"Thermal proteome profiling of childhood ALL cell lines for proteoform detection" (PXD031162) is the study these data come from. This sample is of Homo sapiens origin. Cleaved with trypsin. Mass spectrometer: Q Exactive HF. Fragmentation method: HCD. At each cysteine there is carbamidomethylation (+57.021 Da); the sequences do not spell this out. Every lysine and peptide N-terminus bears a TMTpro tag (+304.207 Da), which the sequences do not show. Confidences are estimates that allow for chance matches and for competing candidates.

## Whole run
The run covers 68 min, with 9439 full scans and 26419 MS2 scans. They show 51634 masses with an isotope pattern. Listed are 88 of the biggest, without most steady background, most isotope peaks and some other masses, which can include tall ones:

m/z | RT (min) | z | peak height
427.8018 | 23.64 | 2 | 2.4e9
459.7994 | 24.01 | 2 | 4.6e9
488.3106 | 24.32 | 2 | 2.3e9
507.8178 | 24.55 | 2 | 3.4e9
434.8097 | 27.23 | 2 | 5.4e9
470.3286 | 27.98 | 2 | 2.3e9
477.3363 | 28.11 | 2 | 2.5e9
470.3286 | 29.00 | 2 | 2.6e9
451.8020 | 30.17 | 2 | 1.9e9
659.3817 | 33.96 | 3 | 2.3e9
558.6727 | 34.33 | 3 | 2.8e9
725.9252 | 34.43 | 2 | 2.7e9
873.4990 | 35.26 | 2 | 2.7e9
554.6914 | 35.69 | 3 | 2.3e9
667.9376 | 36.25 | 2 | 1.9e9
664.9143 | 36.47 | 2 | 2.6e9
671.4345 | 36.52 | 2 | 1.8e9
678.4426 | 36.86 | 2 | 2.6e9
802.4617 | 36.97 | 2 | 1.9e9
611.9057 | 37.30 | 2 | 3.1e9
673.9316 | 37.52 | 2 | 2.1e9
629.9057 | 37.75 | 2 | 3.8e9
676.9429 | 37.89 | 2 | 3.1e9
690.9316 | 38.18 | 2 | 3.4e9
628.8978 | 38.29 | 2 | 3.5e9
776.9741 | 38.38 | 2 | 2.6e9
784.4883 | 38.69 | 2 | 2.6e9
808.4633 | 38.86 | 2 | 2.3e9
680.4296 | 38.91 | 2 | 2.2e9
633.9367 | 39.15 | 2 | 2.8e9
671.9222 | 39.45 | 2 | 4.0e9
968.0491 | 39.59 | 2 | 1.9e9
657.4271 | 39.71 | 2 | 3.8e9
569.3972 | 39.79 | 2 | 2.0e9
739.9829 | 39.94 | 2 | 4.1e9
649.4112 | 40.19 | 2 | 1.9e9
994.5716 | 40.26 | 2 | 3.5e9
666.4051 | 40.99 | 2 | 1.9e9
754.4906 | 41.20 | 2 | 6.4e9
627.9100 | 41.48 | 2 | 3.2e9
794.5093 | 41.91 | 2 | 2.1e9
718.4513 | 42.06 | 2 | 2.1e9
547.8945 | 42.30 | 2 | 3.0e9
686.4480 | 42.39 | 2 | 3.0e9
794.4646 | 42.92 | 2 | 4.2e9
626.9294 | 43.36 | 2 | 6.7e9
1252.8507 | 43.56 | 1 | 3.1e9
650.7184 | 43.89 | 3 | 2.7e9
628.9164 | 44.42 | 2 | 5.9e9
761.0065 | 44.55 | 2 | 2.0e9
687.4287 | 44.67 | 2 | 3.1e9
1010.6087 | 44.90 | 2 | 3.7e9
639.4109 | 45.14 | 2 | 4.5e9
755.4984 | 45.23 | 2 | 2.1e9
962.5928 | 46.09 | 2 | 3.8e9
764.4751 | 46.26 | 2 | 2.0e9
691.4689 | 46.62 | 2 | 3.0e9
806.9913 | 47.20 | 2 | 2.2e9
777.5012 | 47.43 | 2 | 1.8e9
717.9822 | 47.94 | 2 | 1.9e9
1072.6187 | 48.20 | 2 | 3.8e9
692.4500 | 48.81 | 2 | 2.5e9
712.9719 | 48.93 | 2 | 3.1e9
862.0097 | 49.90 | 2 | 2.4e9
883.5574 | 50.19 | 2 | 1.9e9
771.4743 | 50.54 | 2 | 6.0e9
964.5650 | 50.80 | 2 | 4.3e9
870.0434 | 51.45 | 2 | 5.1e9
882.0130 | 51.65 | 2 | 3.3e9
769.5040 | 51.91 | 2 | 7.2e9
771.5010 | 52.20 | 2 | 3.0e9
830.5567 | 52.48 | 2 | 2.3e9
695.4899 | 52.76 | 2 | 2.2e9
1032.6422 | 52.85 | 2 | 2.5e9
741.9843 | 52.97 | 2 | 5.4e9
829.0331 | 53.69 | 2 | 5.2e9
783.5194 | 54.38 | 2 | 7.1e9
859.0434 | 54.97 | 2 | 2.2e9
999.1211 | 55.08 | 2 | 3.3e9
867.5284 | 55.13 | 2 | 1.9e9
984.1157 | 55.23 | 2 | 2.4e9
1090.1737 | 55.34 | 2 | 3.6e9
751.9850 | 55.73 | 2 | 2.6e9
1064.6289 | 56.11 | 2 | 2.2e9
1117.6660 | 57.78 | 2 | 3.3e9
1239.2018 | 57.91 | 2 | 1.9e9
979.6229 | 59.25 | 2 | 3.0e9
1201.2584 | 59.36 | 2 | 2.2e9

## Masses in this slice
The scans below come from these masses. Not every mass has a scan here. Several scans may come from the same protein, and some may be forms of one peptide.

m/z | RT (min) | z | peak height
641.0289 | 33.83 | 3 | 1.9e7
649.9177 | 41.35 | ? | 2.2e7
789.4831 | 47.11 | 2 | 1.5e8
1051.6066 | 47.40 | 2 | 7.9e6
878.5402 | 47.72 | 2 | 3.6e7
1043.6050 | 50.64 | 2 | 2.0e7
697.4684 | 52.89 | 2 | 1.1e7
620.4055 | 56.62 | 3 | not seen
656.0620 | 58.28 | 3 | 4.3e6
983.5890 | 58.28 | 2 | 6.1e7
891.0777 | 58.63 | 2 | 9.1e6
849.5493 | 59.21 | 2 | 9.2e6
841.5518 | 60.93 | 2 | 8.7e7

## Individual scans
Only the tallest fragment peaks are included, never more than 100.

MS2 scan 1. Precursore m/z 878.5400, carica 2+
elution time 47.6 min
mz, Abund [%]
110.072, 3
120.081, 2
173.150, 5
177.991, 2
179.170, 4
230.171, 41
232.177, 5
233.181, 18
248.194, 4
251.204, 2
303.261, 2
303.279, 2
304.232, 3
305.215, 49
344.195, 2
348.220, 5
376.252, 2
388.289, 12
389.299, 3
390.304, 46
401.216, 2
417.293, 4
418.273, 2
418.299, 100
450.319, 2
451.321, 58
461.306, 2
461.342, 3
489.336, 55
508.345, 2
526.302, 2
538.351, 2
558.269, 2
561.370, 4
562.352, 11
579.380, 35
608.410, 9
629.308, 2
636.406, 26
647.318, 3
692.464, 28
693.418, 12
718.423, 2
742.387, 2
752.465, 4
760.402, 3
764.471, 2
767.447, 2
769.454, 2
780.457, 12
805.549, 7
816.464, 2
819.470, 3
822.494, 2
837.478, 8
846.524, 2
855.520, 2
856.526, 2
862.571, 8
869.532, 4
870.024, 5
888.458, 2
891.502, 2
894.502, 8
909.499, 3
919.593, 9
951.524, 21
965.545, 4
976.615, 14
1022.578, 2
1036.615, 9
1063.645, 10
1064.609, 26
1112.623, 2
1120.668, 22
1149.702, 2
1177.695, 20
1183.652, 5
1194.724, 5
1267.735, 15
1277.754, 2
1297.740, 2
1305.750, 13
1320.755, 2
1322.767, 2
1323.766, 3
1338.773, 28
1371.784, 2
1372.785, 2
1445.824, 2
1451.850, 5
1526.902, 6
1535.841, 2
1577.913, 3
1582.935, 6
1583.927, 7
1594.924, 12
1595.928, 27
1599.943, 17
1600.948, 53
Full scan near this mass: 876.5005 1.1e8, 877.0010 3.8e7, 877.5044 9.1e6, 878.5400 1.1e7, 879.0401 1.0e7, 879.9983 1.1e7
Matches:
  IAFGSGGGLLQK: very strong
From: Nicotinamide phosphoribosyltransferase (NAMPT, P43490)
Assigned peaks:
| m/z | ion |
|---|---|
| 120.081 | Imm-F |
| 305.215 | cleaved tag |
| 390.304 | a1 |
| 418.299 | b1 |
| 451.321 | y1 |
| 461.342 | a2 |
| 489.336 | b2 |
| 561.370 | y2-H2O |
| 562.352 | y2-NH3 |
| 579.380 | y2 |
| 608.410 | a3 |
| 636.406 | b3 |
| 692.464 | y3 |
| 752.465 | a5 |
| 780.457 | b5 |
| 805.549 | y4 |
| 819.470 | b6-H2O |
| 837.478 | b6 |
| 862.571 | y5 |
| 869.532 | p-H2O 2+ |
| 870.024 | p-NH3 2+ |
| 894.502 | b7 |
| 919.593 | y6 |
| 951.524 | b8 |
| 976.615 | y7 |
| 1036.615 | a9 |
| 1063.645 | y8 |
| 1064.609 | b9 |
| 1120.668 | y9 |
| 1149.702 | a10 |
| 1177.695 | b10 |
| 1267.735 | y10 |
| 1277.754 | a11 |
| 1305.750 | b11 |
| 1320.755 | y11-H2O |
| 1338.773 | y11 |

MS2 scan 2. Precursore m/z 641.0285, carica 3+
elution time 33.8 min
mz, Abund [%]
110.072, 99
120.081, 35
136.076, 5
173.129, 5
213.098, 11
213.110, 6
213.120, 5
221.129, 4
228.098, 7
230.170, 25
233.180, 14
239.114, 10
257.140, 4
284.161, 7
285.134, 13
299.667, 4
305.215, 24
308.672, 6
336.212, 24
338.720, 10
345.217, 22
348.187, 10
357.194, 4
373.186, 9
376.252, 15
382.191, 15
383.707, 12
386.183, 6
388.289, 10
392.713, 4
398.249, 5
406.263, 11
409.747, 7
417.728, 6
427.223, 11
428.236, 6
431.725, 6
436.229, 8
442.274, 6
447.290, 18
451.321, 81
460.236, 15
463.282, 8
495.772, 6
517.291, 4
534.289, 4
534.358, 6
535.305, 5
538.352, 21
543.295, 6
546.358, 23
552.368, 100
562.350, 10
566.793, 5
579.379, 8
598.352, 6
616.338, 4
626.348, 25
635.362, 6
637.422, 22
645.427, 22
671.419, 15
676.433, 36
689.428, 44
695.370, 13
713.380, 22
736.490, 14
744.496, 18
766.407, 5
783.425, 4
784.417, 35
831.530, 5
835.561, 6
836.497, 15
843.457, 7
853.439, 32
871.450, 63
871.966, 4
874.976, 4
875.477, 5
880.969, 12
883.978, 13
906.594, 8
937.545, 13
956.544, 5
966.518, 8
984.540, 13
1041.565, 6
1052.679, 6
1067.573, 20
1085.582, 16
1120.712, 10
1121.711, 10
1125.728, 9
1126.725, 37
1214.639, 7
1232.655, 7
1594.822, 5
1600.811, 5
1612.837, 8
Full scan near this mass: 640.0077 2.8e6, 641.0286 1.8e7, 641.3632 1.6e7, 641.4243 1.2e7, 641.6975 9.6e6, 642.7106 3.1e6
Matches:
  TGYSASITFHTK: very strong
From: Oxysterol-binding protein-related protein 11 (OSBPL11, Q9BXB4)
Assigned peaks:
| m/z | ion |
|---|---|
| 110.072 | Imm-H |
| 120.081 | Imm-F |
| 136.076 | Imm-Y |
| 239.114 | int(HT) |
| 257.140 | int(FH-CO) |
| 285.134 | int(FH) |
| 305.215 | cleaved tag |
| 336.212 | y3-H2O 2+ |
| 345.217 | y3 2+ |
| 386.183 | int(TFH) |
| 406.263 | b1 |
| 409.747 | y4-H2O 2+ |
| 451.321 | y1 |
| 463.282 | b2 |
| 534.358 | y2-H2O |
| 552.368 | y2 |
| 598.352 | a3 |
| 626.348 | b3 |
| 671.419 | y3-H2O |
| 689.428 | y3 |
| 695.370 | b4-H2O |
| 713.380 | b4 |
| 766.407 | b5-H2O |
| 784.417 | b5 |
| 836.497 | y4 |
| 843.457 | a6 |
| 853.439 | b6-H2O |
| 871.450 | b6 |
| 937.545 | y5 |
| 956.544 | a7 |
| 966.518 | b7-H2O |
| 984.540 | b7 |
| 1067.573 | b8-H2O |
| 1085.582 | b8 |
| 1214.639 | b9-H2O |
| 1232.655 | b9 |

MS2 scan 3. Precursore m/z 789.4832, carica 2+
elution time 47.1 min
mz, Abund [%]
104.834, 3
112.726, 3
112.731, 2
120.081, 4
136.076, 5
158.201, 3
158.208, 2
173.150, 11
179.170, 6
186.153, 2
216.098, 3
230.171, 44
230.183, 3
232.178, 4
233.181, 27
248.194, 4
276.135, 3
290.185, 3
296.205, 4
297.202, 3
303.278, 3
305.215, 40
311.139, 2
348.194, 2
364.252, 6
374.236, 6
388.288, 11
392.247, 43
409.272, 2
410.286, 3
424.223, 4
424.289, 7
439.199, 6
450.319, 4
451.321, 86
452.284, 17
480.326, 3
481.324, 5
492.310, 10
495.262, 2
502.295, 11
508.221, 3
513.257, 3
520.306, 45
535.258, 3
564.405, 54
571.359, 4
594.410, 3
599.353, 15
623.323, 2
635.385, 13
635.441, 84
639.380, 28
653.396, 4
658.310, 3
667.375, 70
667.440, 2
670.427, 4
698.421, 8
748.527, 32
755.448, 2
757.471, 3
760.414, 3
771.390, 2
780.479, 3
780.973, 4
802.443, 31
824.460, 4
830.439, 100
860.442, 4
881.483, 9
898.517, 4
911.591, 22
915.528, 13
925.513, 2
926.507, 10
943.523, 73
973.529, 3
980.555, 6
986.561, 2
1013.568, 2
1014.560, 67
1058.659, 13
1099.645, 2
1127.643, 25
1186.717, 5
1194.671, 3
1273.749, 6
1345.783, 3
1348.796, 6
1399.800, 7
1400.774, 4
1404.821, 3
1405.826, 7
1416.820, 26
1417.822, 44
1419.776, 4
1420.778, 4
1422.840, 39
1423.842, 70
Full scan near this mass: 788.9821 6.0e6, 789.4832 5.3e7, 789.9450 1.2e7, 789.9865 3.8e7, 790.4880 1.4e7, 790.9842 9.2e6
Matches:
  SQFYIALK: very strong
From: RalBP1-associated Eps domain-containing protein 1 (REPS1, Q96D71)
Assigned peaks:
| m/z | ion |
|---|---|
| 120.081 | Imm-F |
| 136.076 | Imm-Y |
| 276.135 | int(QF) |
| 305.215 | cleaved tag |
| 311.139 | int(FY) |
| 348.194 | int(YIA) |
| 364.252 | a1 |
| 392.247 | b1 |
| 424.223 | int(FYI) |
| 439.199 | int(QFY) |
| 451.321 | y1 |
| 492.310 | a2 |
| 495.262 | int(FYIA) |
| 502.295 | b2-H2O |
| 520.306 | b2 |
| 564.405 | y2 |
| 635.441 | y3 |
| 639.380 | a3 |
| 667.375 | b3 |
| 748.527 | y4 |
| 780.479 | p-H2O 2+ |
| 780.973 | p-NH3 2+ |
| 802.443 | a4 |
| 830.439 | b4 |
| 911.591 | y5 |
| 915.528 | a5 |
| 925.513 | b5-H2O |
| 943.523 | b5 |
| 986.561 | a6 |
| 1014.560 | b6 |
| 1058.659 | y6 |
| 1099.645 | a7 |
| 1127.643 | b7 |
| 1186.717 | y7 |

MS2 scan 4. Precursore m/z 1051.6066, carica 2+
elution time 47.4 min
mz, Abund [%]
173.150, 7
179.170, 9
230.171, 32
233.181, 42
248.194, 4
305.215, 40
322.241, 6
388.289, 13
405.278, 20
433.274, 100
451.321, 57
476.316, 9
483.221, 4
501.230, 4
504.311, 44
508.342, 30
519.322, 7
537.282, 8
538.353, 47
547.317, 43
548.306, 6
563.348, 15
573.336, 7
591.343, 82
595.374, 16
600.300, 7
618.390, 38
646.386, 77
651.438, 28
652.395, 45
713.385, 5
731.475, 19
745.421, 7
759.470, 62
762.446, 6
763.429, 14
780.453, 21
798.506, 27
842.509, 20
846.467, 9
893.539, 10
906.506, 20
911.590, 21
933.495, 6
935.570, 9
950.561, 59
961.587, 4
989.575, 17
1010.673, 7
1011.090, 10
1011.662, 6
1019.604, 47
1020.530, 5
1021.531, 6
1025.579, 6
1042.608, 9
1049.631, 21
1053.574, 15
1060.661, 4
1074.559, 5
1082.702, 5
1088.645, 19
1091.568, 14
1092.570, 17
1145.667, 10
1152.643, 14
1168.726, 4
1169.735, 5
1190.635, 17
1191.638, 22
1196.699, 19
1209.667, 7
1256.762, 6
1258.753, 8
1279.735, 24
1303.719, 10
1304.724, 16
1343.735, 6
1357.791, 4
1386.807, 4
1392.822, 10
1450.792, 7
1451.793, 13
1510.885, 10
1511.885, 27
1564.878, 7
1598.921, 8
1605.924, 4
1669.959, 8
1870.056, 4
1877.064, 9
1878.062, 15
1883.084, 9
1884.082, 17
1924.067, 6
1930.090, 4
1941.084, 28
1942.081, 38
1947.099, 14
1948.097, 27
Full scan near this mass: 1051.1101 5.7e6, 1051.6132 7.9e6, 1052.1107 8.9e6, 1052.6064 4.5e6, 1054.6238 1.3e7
Matches:
  QNVIM(+15.99)FVGLQGSGK: very strong
From: Signal recognition particle subunit SRP54 (SRP54, P61011)
Assigned peaks:
| m/z | ion |
|---|---|
| 305.215 | cleaved tag |
| 405.278 | a1 |
| 433.274 | b1 |
| 451.321 | y1 |
| 508.342 | y2 |
| 519.322 | a2 |
| 547.317 | b2 |
| 595.374 | y3 |
| 618.390 | a3 |
| 646.386 | b3 |
| 652.395 | y4 |
| 731.475 | a4 |
| 759.470 | b4 |
| 762.446 | y5-H2O |
| 763.429 | y5-NH3 |
| 780.453 | y5 |
| 842.509 | b5-CH4SO |
| 893.539 | y6 |
| 906.506 | b5 |
| 950.561 | y7 |
| 989.575 | b6-CH4SO |
| 1019.604 | p-CH4SO 2+ |
| 1025.579 | a6 |
| 1049.631 | y8 |
| 1053.574 | b6 |
| 1088.645 | b7-CH4SO |
| 1145.667 | b8-CH4SO |
| 1152.643 | b7 |
| 1196.699 | y9 |
| 1209.667 | b8 |
| 1258.753 | b9-CH4SO |
| 1279.735 | y10-CH4SO |
| 1343.735 | y10 |
| 1386.807 | b10-CH4SO |
| 1392.822 | y11-CH4SO |
| 1605.924 | y13-CH4SO |

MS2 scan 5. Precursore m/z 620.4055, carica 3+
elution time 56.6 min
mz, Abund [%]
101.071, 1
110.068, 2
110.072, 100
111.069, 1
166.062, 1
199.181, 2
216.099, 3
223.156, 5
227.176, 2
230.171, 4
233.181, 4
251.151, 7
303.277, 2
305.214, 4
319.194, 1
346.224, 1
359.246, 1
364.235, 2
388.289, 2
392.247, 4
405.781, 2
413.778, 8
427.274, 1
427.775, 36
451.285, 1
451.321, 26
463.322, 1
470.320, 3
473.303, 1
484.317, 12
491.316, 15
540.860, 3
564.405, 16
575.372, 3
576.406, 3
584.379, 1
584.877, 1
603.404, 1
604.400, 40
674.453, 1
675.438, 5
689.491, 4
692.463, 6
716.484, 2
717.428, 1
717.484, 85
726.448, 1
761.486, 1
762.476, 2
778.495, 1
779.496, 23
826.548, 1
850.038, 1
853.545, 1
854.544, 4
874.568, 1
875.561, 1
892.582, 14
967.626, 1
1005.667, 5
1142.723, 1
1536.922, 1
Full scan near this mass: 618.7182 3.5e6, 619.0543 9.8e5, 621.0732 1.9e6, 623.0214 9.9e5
Matches:
  SVILHLLSQLK: very strong
From: Oxysterol-binding protein-related protein 11 (OSBPL11, Q9BXB4)
Assigned peaks:
| m/z | ion |
|---|---|
| 101.071 | Imm-Q |
| 110.072 | Imm-H |
| 199.181 | int(IL-CO) |
| 216.099 | int(SQ) |
| 223.156 | int(LH-CO) |
| 227.176 | int(IL) |
| 251.151 | int(LH) |
| 305.214 | cleaved tag |
| 364.235 | int(ILH) |
| 392.247 | b1 |
| 427.775 | b5 2+ |
| 451.321 | y1 |
| 463.322 | a2 |
| 473.303 | b2-H2O |
| 484.317 | b6 2+ |
| 491.316 | b2 |
| 540.860 | b7 2+ |
| 564.405 | y2 |
| 575.372 | b8-H2O 2+ |
| 576.406 | a3 |
| 584.379 | b8 2+ |
| 584.877 | b8 2+ 13C |
| 604.400 | b3 |
| 674.453 | y3-H2O |
| 675.438 | y3-NH3 |
| 689.491 | a4 |
| 692.463 | y3 |
| 717.484 | b4 |
| 761.486 | y4-H2O |
| 762.476 | y4-NH3 |
| 779.496 | y4 |
| 826.548 | a5 |
| 854.544 | b5 |
| 874.568 | y5-H2O |
| 875.561 | y5-NH3 |
| 892.582 | y5 |
| 967.626 | b6 |
| 1005.667 | y6 |
| 1142.723 | y7 |

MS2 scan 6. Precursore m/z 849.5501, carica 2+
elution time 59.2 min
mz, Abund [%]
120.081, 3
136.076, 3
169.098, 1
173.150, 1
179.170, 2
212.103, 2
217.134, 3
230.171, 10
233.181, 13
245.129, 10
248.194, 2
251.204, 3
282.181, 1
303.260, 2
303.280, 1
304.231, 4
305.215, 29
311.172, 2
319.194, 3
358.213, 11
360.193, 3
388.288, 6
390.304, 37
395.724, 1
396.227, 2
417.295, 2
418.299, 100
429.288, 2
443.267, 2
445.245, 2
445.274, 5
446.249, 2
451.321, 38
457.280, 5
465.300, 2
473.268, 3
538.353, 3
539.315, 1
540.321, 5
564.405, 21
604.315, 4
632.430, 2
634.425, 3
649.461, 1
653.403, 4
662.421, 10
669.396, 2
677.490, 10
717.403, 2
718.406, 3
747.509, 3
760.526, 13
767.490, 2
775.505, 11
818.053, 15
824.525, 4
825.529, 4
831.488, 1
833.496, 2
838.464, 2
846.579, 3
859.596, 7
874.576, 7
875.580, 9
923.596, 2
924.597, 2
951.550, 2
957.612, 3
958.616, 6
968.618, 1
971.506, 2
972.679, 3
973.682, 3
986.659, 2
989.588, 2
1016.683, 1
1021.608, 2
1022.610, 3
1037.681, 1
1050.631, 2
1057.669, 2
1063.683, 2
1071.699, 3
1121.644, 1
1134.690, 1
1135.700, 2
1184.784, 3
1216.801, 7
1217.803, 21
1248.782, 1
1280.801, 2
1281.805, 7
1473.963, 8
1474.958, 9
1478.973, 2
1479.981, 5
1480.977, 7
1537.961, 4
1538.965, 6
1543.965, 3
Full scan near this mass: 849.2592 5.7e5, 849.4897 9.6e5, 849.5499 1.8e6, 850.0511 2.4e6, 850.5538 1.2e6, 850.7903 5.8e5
Matches:
  LPFLVM(+15.99)IIK: very strong
From: Cilia- and flagella-associated protein 20 (CFAP20, Q9Y6A4)
Assigned peaks:
| m/z | ion |
|---|---|
| 120.081 | Imm-F |
| 217.134 | int(PF-CO) |
| 245.129 | int(PF) |
| 305.215 | cleaved tag |
| 358.213 | int(PFL) |
| 360.193 | int(LVM(+15.99)) |
| 390.304 | a1 |
| 418.299 | b1 |
| 451.321 | y1 |
| 457.280 | int(PFLV) |
| 564.405 | y2 |
| 604.315 | int(PFLVM(+15.99)) |
| 634.425 | a3 |
| 662.421 | b3 |
| 677.490 | y3 |
| 717.403 | int(PFLVM(+15.99)I) |
| 747.509 | a4 |
| 760.526 | y4-CH4SO |
| 775.505 | b4 |
| 824.525 | y4 |
| 846.579 | a5 |
| 859.596 | y5-CH4SO |
| 874.576 | b5 |
| 923.596 | y5 |
| 957.612 | b6-CH4SO |
| 972.679 | y6-CH4SO |
| 973.682 | y6-CH4SO 13C |
| 1021.608 | b6 |
| 1134.690 | b7 |
| 1216.801 | y8-CH4SO |
| 1280.801 | y8 |

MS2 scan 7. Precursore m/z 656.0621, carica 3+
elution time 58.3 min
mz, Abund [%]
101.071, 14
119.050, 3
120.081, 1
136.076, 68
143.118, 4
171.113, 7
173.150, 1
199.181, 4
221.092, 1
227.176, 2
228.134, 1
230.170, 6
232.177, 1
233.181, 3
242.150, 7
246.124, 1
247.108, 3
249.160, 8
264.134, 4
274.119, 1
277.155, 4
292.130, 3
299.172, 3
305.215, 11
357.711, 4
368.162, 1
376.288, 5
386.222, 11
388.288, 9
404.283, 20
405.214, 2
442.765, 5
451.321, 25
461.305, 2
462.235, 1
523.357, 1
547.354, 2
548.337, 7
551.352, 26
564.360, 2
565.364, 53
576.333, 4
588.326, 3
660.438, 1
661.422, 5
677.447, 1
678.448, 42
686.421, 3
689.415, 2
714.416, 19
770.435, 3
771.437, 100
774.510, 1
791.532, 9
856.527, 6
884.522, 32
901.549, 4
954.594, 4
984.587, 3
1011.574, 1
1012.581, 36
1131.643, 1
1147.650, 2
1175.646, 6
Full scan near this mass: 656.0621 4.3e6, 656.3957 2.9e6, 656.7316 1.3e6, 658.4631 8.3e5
Matches:
  VFYGLQYILNK: very strong
From: Nicotinamide phosphoribosyltransferase (NAMPT, P43490)
Assigned peaks:
| m/z | ion |
|---|---|
| 101.071 | Imm-Q |
| 120.081 | Imm-F |
| 136.076 | Imm-Y |
| 143.118 | int(GL-CO) |
| 171.113 | int(GL) |
| 199.181 | int(IL-CO) |
| 221.092 | int(YG) |
| 227.176 | int(IL) |
| 228.134 | int(LN) |
| 242.150 | int(LQ) |
| 249.160 | int(YI-CO) |
| 264.134 | int(QY-CO) |
| 277.155 | int(YI) |
| 292.130 | int(QY) |
| 299.172 | int(GLQ) |
| 305.215 | cleaved tag |
| 368.162 | int(FYG) |
| 376.288 | a1 |
| 404.283 | b1 |
| 405.214 | int(LQY) |
| 451.321 | y1 |
| 462.235 | int(YGLQ) |
| 523.357 | a2 |
| 547.354 | y2-H2O |
| 548.337 | y2-NH3 |
| 551.352 | b2 |
| 565.364 | y2 |
| 660.438 | y3-H2O |
| 661.422 | y3-NH3 |
| 678.448 | y3 |
| 686.421 | a3 |
| 714.416 | b3 |
| 771.437 | b4 |
| 774.510 | y4-NH3 |
| 791.532 | y4 |
| 856.527 | a5 |
| 884.522 | b5 |
| 954.594 | y5 |
| 984.587 | a6 |
| 1012.581 | b6 |
| 1147.650 | a7 |
| 1175.646 | b7 |

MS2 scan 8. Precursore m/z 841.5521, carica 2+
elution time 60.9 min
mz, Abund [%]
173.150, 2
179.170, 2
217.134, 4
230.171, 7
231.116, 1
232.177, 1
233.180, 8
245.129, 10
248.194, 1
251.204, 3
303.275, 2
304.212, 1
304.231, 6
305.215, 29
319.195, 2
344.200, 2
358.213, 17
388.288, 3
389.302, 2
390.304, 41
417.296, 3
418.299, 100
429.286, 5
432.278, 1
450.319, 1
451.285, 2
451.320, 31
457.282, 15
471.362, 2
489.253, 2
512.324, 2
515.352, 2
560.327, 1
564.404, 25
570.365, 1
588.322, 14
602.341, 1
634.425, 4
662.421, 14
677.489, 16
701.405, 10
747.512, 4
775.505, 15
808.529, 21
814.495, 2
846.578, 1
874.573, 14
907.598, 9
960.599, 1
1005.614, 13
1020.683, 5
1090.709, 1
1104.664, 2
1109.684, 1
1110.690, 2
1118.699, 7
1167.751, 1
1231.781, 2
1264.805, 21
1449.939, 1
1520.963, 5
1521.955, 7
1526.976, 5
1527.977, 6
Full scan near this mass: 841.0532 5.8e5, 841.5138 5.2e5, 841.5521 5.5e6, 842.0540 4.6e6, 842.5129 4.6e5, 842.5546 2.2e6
Against scan 6, the neutral mass is about 16.00 Da lighter. Recurring here: that scan's b1, b3, b4, b5, y1, y2 and y3. Shifted by that mass: that scan's b6 to 1005.614, b7 to 1118.699, y4 to 808.529, y5 to 907.598, y8 to 1264.805.
Matches:
  LPFLVMIIK: very strong
From: Cilia- and flagella-associated protein 20 (CFAP20, Q9Y6A4)
Assigned peaks:
| m/z | ion |
|---|---|
| 217.134 | int(PF-CO) |
| 231.116 | int(VM) |
| 245.129 | int(PF) |
| 305.215 | cleaved tag |
| 344.200 | int(LVM) |
| 358.213 | int(PFL) |
| 390.304 | a1 |
| 418.299 | b1 |
| 451.320 | y1 |
| 457.282 | int(PFLV) |
| 515.352 | b2 |
| 564.404 | y2 |
| 588.322 | int(PFLVM) |
| 634.425 | a3 |
| 662.421 | b3 |
| 677.489 | y3 |
| 701.405 | int(PFLVMI) |
| 747.512 | a4 |
| 775.505 | b4 |
| 808.529 | y4 |
| 846.578 | a5 |
| 874.573 | b5 |
| 907.598 | y5 |
| 1005.614 | b6 |
| 1020.683 | y6 |
| 1090.709 | a7 |
| 1118.699 | b7 |
| 1167.751 | y7 |
| 1231.781 | b8 |
| 1264.805 | y8 |

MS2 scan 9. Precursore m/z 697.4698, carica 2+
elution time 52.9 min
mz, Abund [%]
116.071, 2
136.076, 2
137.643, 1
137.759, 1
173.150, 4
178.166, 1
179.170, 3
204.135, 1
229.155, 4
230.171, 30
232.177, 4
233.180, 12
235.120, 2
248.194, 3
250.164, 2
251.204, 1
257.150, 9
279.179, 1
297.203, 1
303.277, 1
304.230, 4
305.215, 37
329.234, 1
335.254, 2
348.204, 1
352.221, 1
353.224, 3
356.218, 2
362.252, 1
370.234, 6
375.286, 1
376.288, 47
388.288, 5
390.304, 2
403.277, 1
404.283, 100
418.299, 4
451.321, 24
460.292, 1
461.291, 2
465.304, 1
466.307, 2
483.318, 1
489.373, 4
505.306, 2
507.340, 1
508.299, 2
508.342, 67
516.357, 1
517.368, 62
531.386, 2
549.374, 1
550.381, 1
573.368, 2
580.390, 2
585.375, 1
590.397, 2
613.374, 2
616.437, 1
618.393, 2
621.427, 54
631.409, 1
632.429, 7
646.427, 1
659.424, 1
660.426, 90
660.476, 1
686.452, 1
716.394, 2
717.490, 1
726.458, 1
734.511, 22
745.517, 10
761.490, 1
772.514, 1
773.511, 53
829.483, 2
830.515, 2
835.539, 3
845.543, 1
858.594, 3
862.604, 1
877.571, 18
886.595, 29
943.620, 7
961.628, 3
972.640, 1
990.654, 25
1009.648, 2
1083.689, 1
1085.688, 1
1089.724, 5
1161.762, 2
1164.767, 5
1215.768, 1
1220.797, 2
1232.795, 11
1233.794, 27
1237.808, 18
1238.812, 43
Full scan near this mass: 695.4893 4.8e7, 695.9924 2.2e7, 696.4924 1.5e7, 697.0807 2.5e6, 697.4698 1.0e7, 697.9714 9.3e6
Matches:
  VLE(+14.02)ILGK: strong
From: Nicotinamide phosphoribosyltransferase (NAMPT, P43490)
Assigned peaks:
| m/z | ion |
|---|---|
| 229.155 | int(LE(+14.02)-CO) |
| 257.150 | int(LE(+14.02)) |
| 305.215 | cleaved tag |
| 370.234 | int(LE(+14.02)I) |
| 376.288 | a1 |
| 404.283 | b1 |
| 451.321 | y1 |
| 483.318 | int(LE(+14.02)IL) |
| 489.373 | a2 |
| 508.342 | y2 |
| 517.368 | b2 |
| 621.427 | y3 |
| 632.429 | a3 |
| 660.426 | b3 |
| 717.490 | y4-NH3 |
| 734.511 | y4 |
| 745.517 | a4 |
| 773.511 | b4 |
| 877.571 | y5 |
| 886.595 | b5 |
| 943.620 | b6 |
| 972.640 | y6-H2O |
| 990.654 | y6 |

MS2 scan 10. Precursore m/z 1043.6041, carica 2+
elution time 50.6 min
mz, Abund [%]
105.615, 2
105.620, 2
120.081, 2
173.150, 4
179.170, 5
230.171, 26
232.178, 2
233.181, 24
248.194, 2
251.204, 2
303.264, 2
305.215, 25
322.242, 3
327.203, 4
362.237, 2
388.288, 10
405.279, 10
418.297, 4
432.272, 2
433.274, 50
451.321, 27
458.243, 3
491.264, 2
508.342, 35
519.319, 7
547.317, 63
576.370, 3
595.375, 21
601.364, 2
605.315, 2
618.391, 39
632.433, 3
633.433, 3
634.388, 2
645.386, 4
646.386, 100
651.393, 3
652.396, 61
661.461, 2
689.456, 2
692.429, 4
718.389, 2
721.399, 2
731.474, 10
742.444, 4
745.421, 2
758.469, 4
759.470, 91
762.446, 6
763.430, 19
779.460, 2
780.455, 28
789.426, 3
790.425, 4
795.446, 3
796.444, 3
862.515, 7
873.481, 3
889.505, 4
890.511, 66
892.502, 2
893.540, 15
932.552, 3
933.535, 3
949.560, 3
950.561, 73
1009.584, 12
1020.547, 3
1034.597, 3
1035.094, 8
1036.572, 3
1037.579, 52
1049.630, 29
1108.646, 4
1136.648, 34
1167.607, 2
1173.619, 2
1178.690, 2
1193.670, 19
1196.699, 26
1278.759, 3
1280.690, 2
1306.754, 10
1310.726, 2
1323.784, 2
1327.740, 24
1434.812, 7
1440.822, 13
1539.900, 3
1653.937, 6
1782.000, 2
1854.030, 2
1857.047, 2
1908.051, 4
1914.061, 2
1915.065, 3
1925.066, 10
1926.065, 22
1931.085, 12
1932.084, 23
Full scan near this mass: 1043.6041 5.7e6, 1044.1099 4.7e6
Compared with scan 4, this peptide measures about 16.01 Da lighter. Recurring here: that scan's y2, y3, y4, y5, y6, y7, y8 and y9. Moved by the same mass: scan 4's b5 to 890.511, b6 to 1037.579, b7 to 1136.648, b8 to 1193.670, y10 to 1327.740.
Matches:
  QNVIMFVGLQGSGK: very strong
From: Signal recognition particle subunit SRP54 (SRP54, P61011)
Assigned peaks:
| m/z | ion |
|---|---|
| 120.081 | Imm-F |
| 305.215 | cleaved tag |
| 327.203 | int(NVI) |
| 405.279 | a1 |
| 433.274 | b1 |
| 451.321 | y1 |
| 458.243 | int(NVIM) |
| 508.342 | y2 |
| 519.319 | a2 |
| 547.317 | b2 |
| 595.375 | y3 |
| 618.391 | a3 |
| 634.388 | y4-H2O |
| 646.386 | b3 |
| 652.396 | y4 |
| 731.474 | a4 |
| 742.444 | b4-NH3 |
| 759.470 | b4 |
| 762.446 | y5-H2O |
| 763.430 | y5-NH3 |
| 780.455 | y5 |
| 862.515 | a5 |
| 873.481 | b5-NH3 |
| 890.511 | b5 |
| 893.540 | y6 |
| 932.552 | y7-H2O |
| 933.535 | y7-NH3 |
| 950.561 | y7 |
| 1009.584 | a6 |
| 1020.547 | b6-NH3 |
| 1034.597 | p-H2O 2+ |
| 1035.094 | p-NH3 2+ |
| 1037.579 | b6 |
| 1049.630 | y8 |
| 1108.646 | a7 |
| 1136.648 | b7 |
| 1178.690 | y9-H2O |
| 1193.670 | b8 |
| 1196.699 | y9 |
| 1278.759 | a9 |
| 1306.754 | b9 |
| 1327.740 | y10 |
| 1434.812 | b10 |
| 1440.822 | y11 |
| 1539.900 | y12 |
| 1653.937 | y13 |

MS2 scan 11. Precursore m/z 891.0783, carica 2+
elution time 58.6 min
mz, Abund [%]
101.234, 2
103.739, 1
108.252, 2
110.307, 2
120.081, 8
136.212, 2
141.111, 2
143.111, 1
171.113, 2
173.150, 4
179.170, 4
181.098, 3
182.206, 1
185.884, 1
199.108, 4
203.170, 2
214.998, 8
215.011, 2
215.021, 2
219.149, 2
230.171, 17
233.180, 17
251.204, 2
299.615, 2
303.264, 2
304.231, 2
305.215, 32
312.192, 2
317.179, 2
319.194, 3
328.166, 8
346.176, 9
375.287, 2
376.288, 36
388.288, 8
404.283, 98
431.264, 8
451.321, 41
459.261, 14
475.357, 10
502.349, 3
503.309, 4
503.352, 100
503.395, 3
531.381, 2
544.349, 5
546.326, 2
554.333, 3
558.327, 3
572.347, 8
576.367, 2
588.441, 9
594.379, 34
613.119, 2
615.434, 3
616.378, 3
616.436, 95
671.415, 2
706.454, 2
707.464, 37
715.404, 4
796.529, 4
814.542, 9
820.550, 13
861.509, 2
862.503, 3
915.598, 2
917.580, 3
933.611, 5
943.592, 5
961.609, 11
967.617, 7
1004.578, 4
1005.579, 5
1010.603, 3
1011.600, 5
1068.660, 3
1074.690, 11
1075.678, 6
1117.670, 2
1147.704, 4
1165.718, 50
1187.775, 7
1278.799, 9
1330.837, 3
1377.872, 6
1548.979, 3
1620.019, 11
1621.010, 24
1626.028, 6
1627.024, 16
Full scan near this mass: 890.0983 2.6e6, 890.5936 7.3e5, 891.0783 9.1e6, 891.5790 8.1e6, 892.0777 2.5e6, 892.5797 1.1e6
Matches:
  VVLPTFILE(+14.02)K: strong
From: Oxysterol-binding protein-related protein 11 (OSBPL11, Q9BXB4) (or a close relative)
Assigned peaks:
| m/z | ion |
|---|---|
| 120.081 | Imm-F |
| 171.113 | int(PT-CO) |
| 181.098 | int(PT-H2O) |
| 199.108 | int(PT) |
| 305.215 | cleaved tag |
| 312.192 | int(LPT) |
| 328.166 | int(PTF-H2O) |
| 346.176 | int(PTF) |
| 376.288 | a1 |
| 404.283 | b1 |
| 451.321 | y1 |
| 459.261 | int(LPTF) |
| 475.357 | a2 |
| 503.352 | b2 |
| 572.347 | int(PTFIL) |
| 576.367 | y2-H2O |
| 588.441 | a3 |
| 594.379 | y2 |
| 616.436 | b3 |
| 707.464 | y3 |
| 715.404 | int(PTFILE(+14.02)) |
| 796.529 | b5-H2O |
| 814.542 | b5 |
| 820.550 | y4 |
| 933.611 | a6 |
| 943.592 | b6-H2O |
| 961.609 | b6 |
| 967.617 | y5 |
| 1068.660 | y6 |
| 1074.690 | b7 |
| 1147.704 | y7-H2O |
| 1165.718 | y7 |
| 1187.775 | b8 |
| 1278.799 | y8 |
| 1330.837 | b9 |
| 1377.872 | y9 |

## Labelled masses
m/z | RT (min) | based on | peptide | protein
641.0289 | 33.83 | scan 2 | TGYSASITFHTK | OSBPL11
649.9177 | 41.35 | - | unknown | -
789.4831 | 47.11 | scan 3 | SQFYIALK | REPS1
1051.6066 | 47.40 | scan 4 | QNVIM(+15.99)FVGLQGSGK | SRP54
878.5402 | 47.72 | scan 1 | IAFGSGGGLLQK | NAMPT
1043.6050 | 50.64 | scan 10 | QNVIMFVGLQGSGK | SRP54
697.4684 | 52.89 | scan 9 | VLE(+14.02)ILGK | NAMPT
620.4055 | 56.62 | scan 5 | SVILHLLSQLK | OSBPL11
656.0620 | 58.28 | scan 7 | VFYGLQYILNK | NAMPT
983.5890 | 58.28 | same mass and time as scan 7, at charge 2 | VFYGLQYILNK | NAMPT
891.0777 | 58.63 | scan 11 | VVLPTFILE(+14.02)K | OSBPL11 (or a close relative)
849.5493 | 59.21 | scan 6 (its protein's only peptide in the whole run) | LPFLVM(+15.99)IIK | CFAP20 (rests on one peptide)
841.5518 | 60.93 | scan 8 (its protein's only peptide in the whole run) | LPFLVMIIK | CFAP20 (rests on one peptide)

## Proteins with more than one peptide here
- Scans 1, 7 and 9: 3 peptides of Nicotinamide phosphoribosyltransferase (NAMPT, P43490). These scans cover residues 58-68, 324-330 and 378-389 of its 491 residues.
- Scans 2, 5 and 11: 3 peptides of Oxysterol-binding protein-related protein 11 (OSBPL11, Q9BXB4). These scans cover residues 368-378, 386-395 and 594-605 of its 747 residues. 1 of the peptides could also come from a close relative.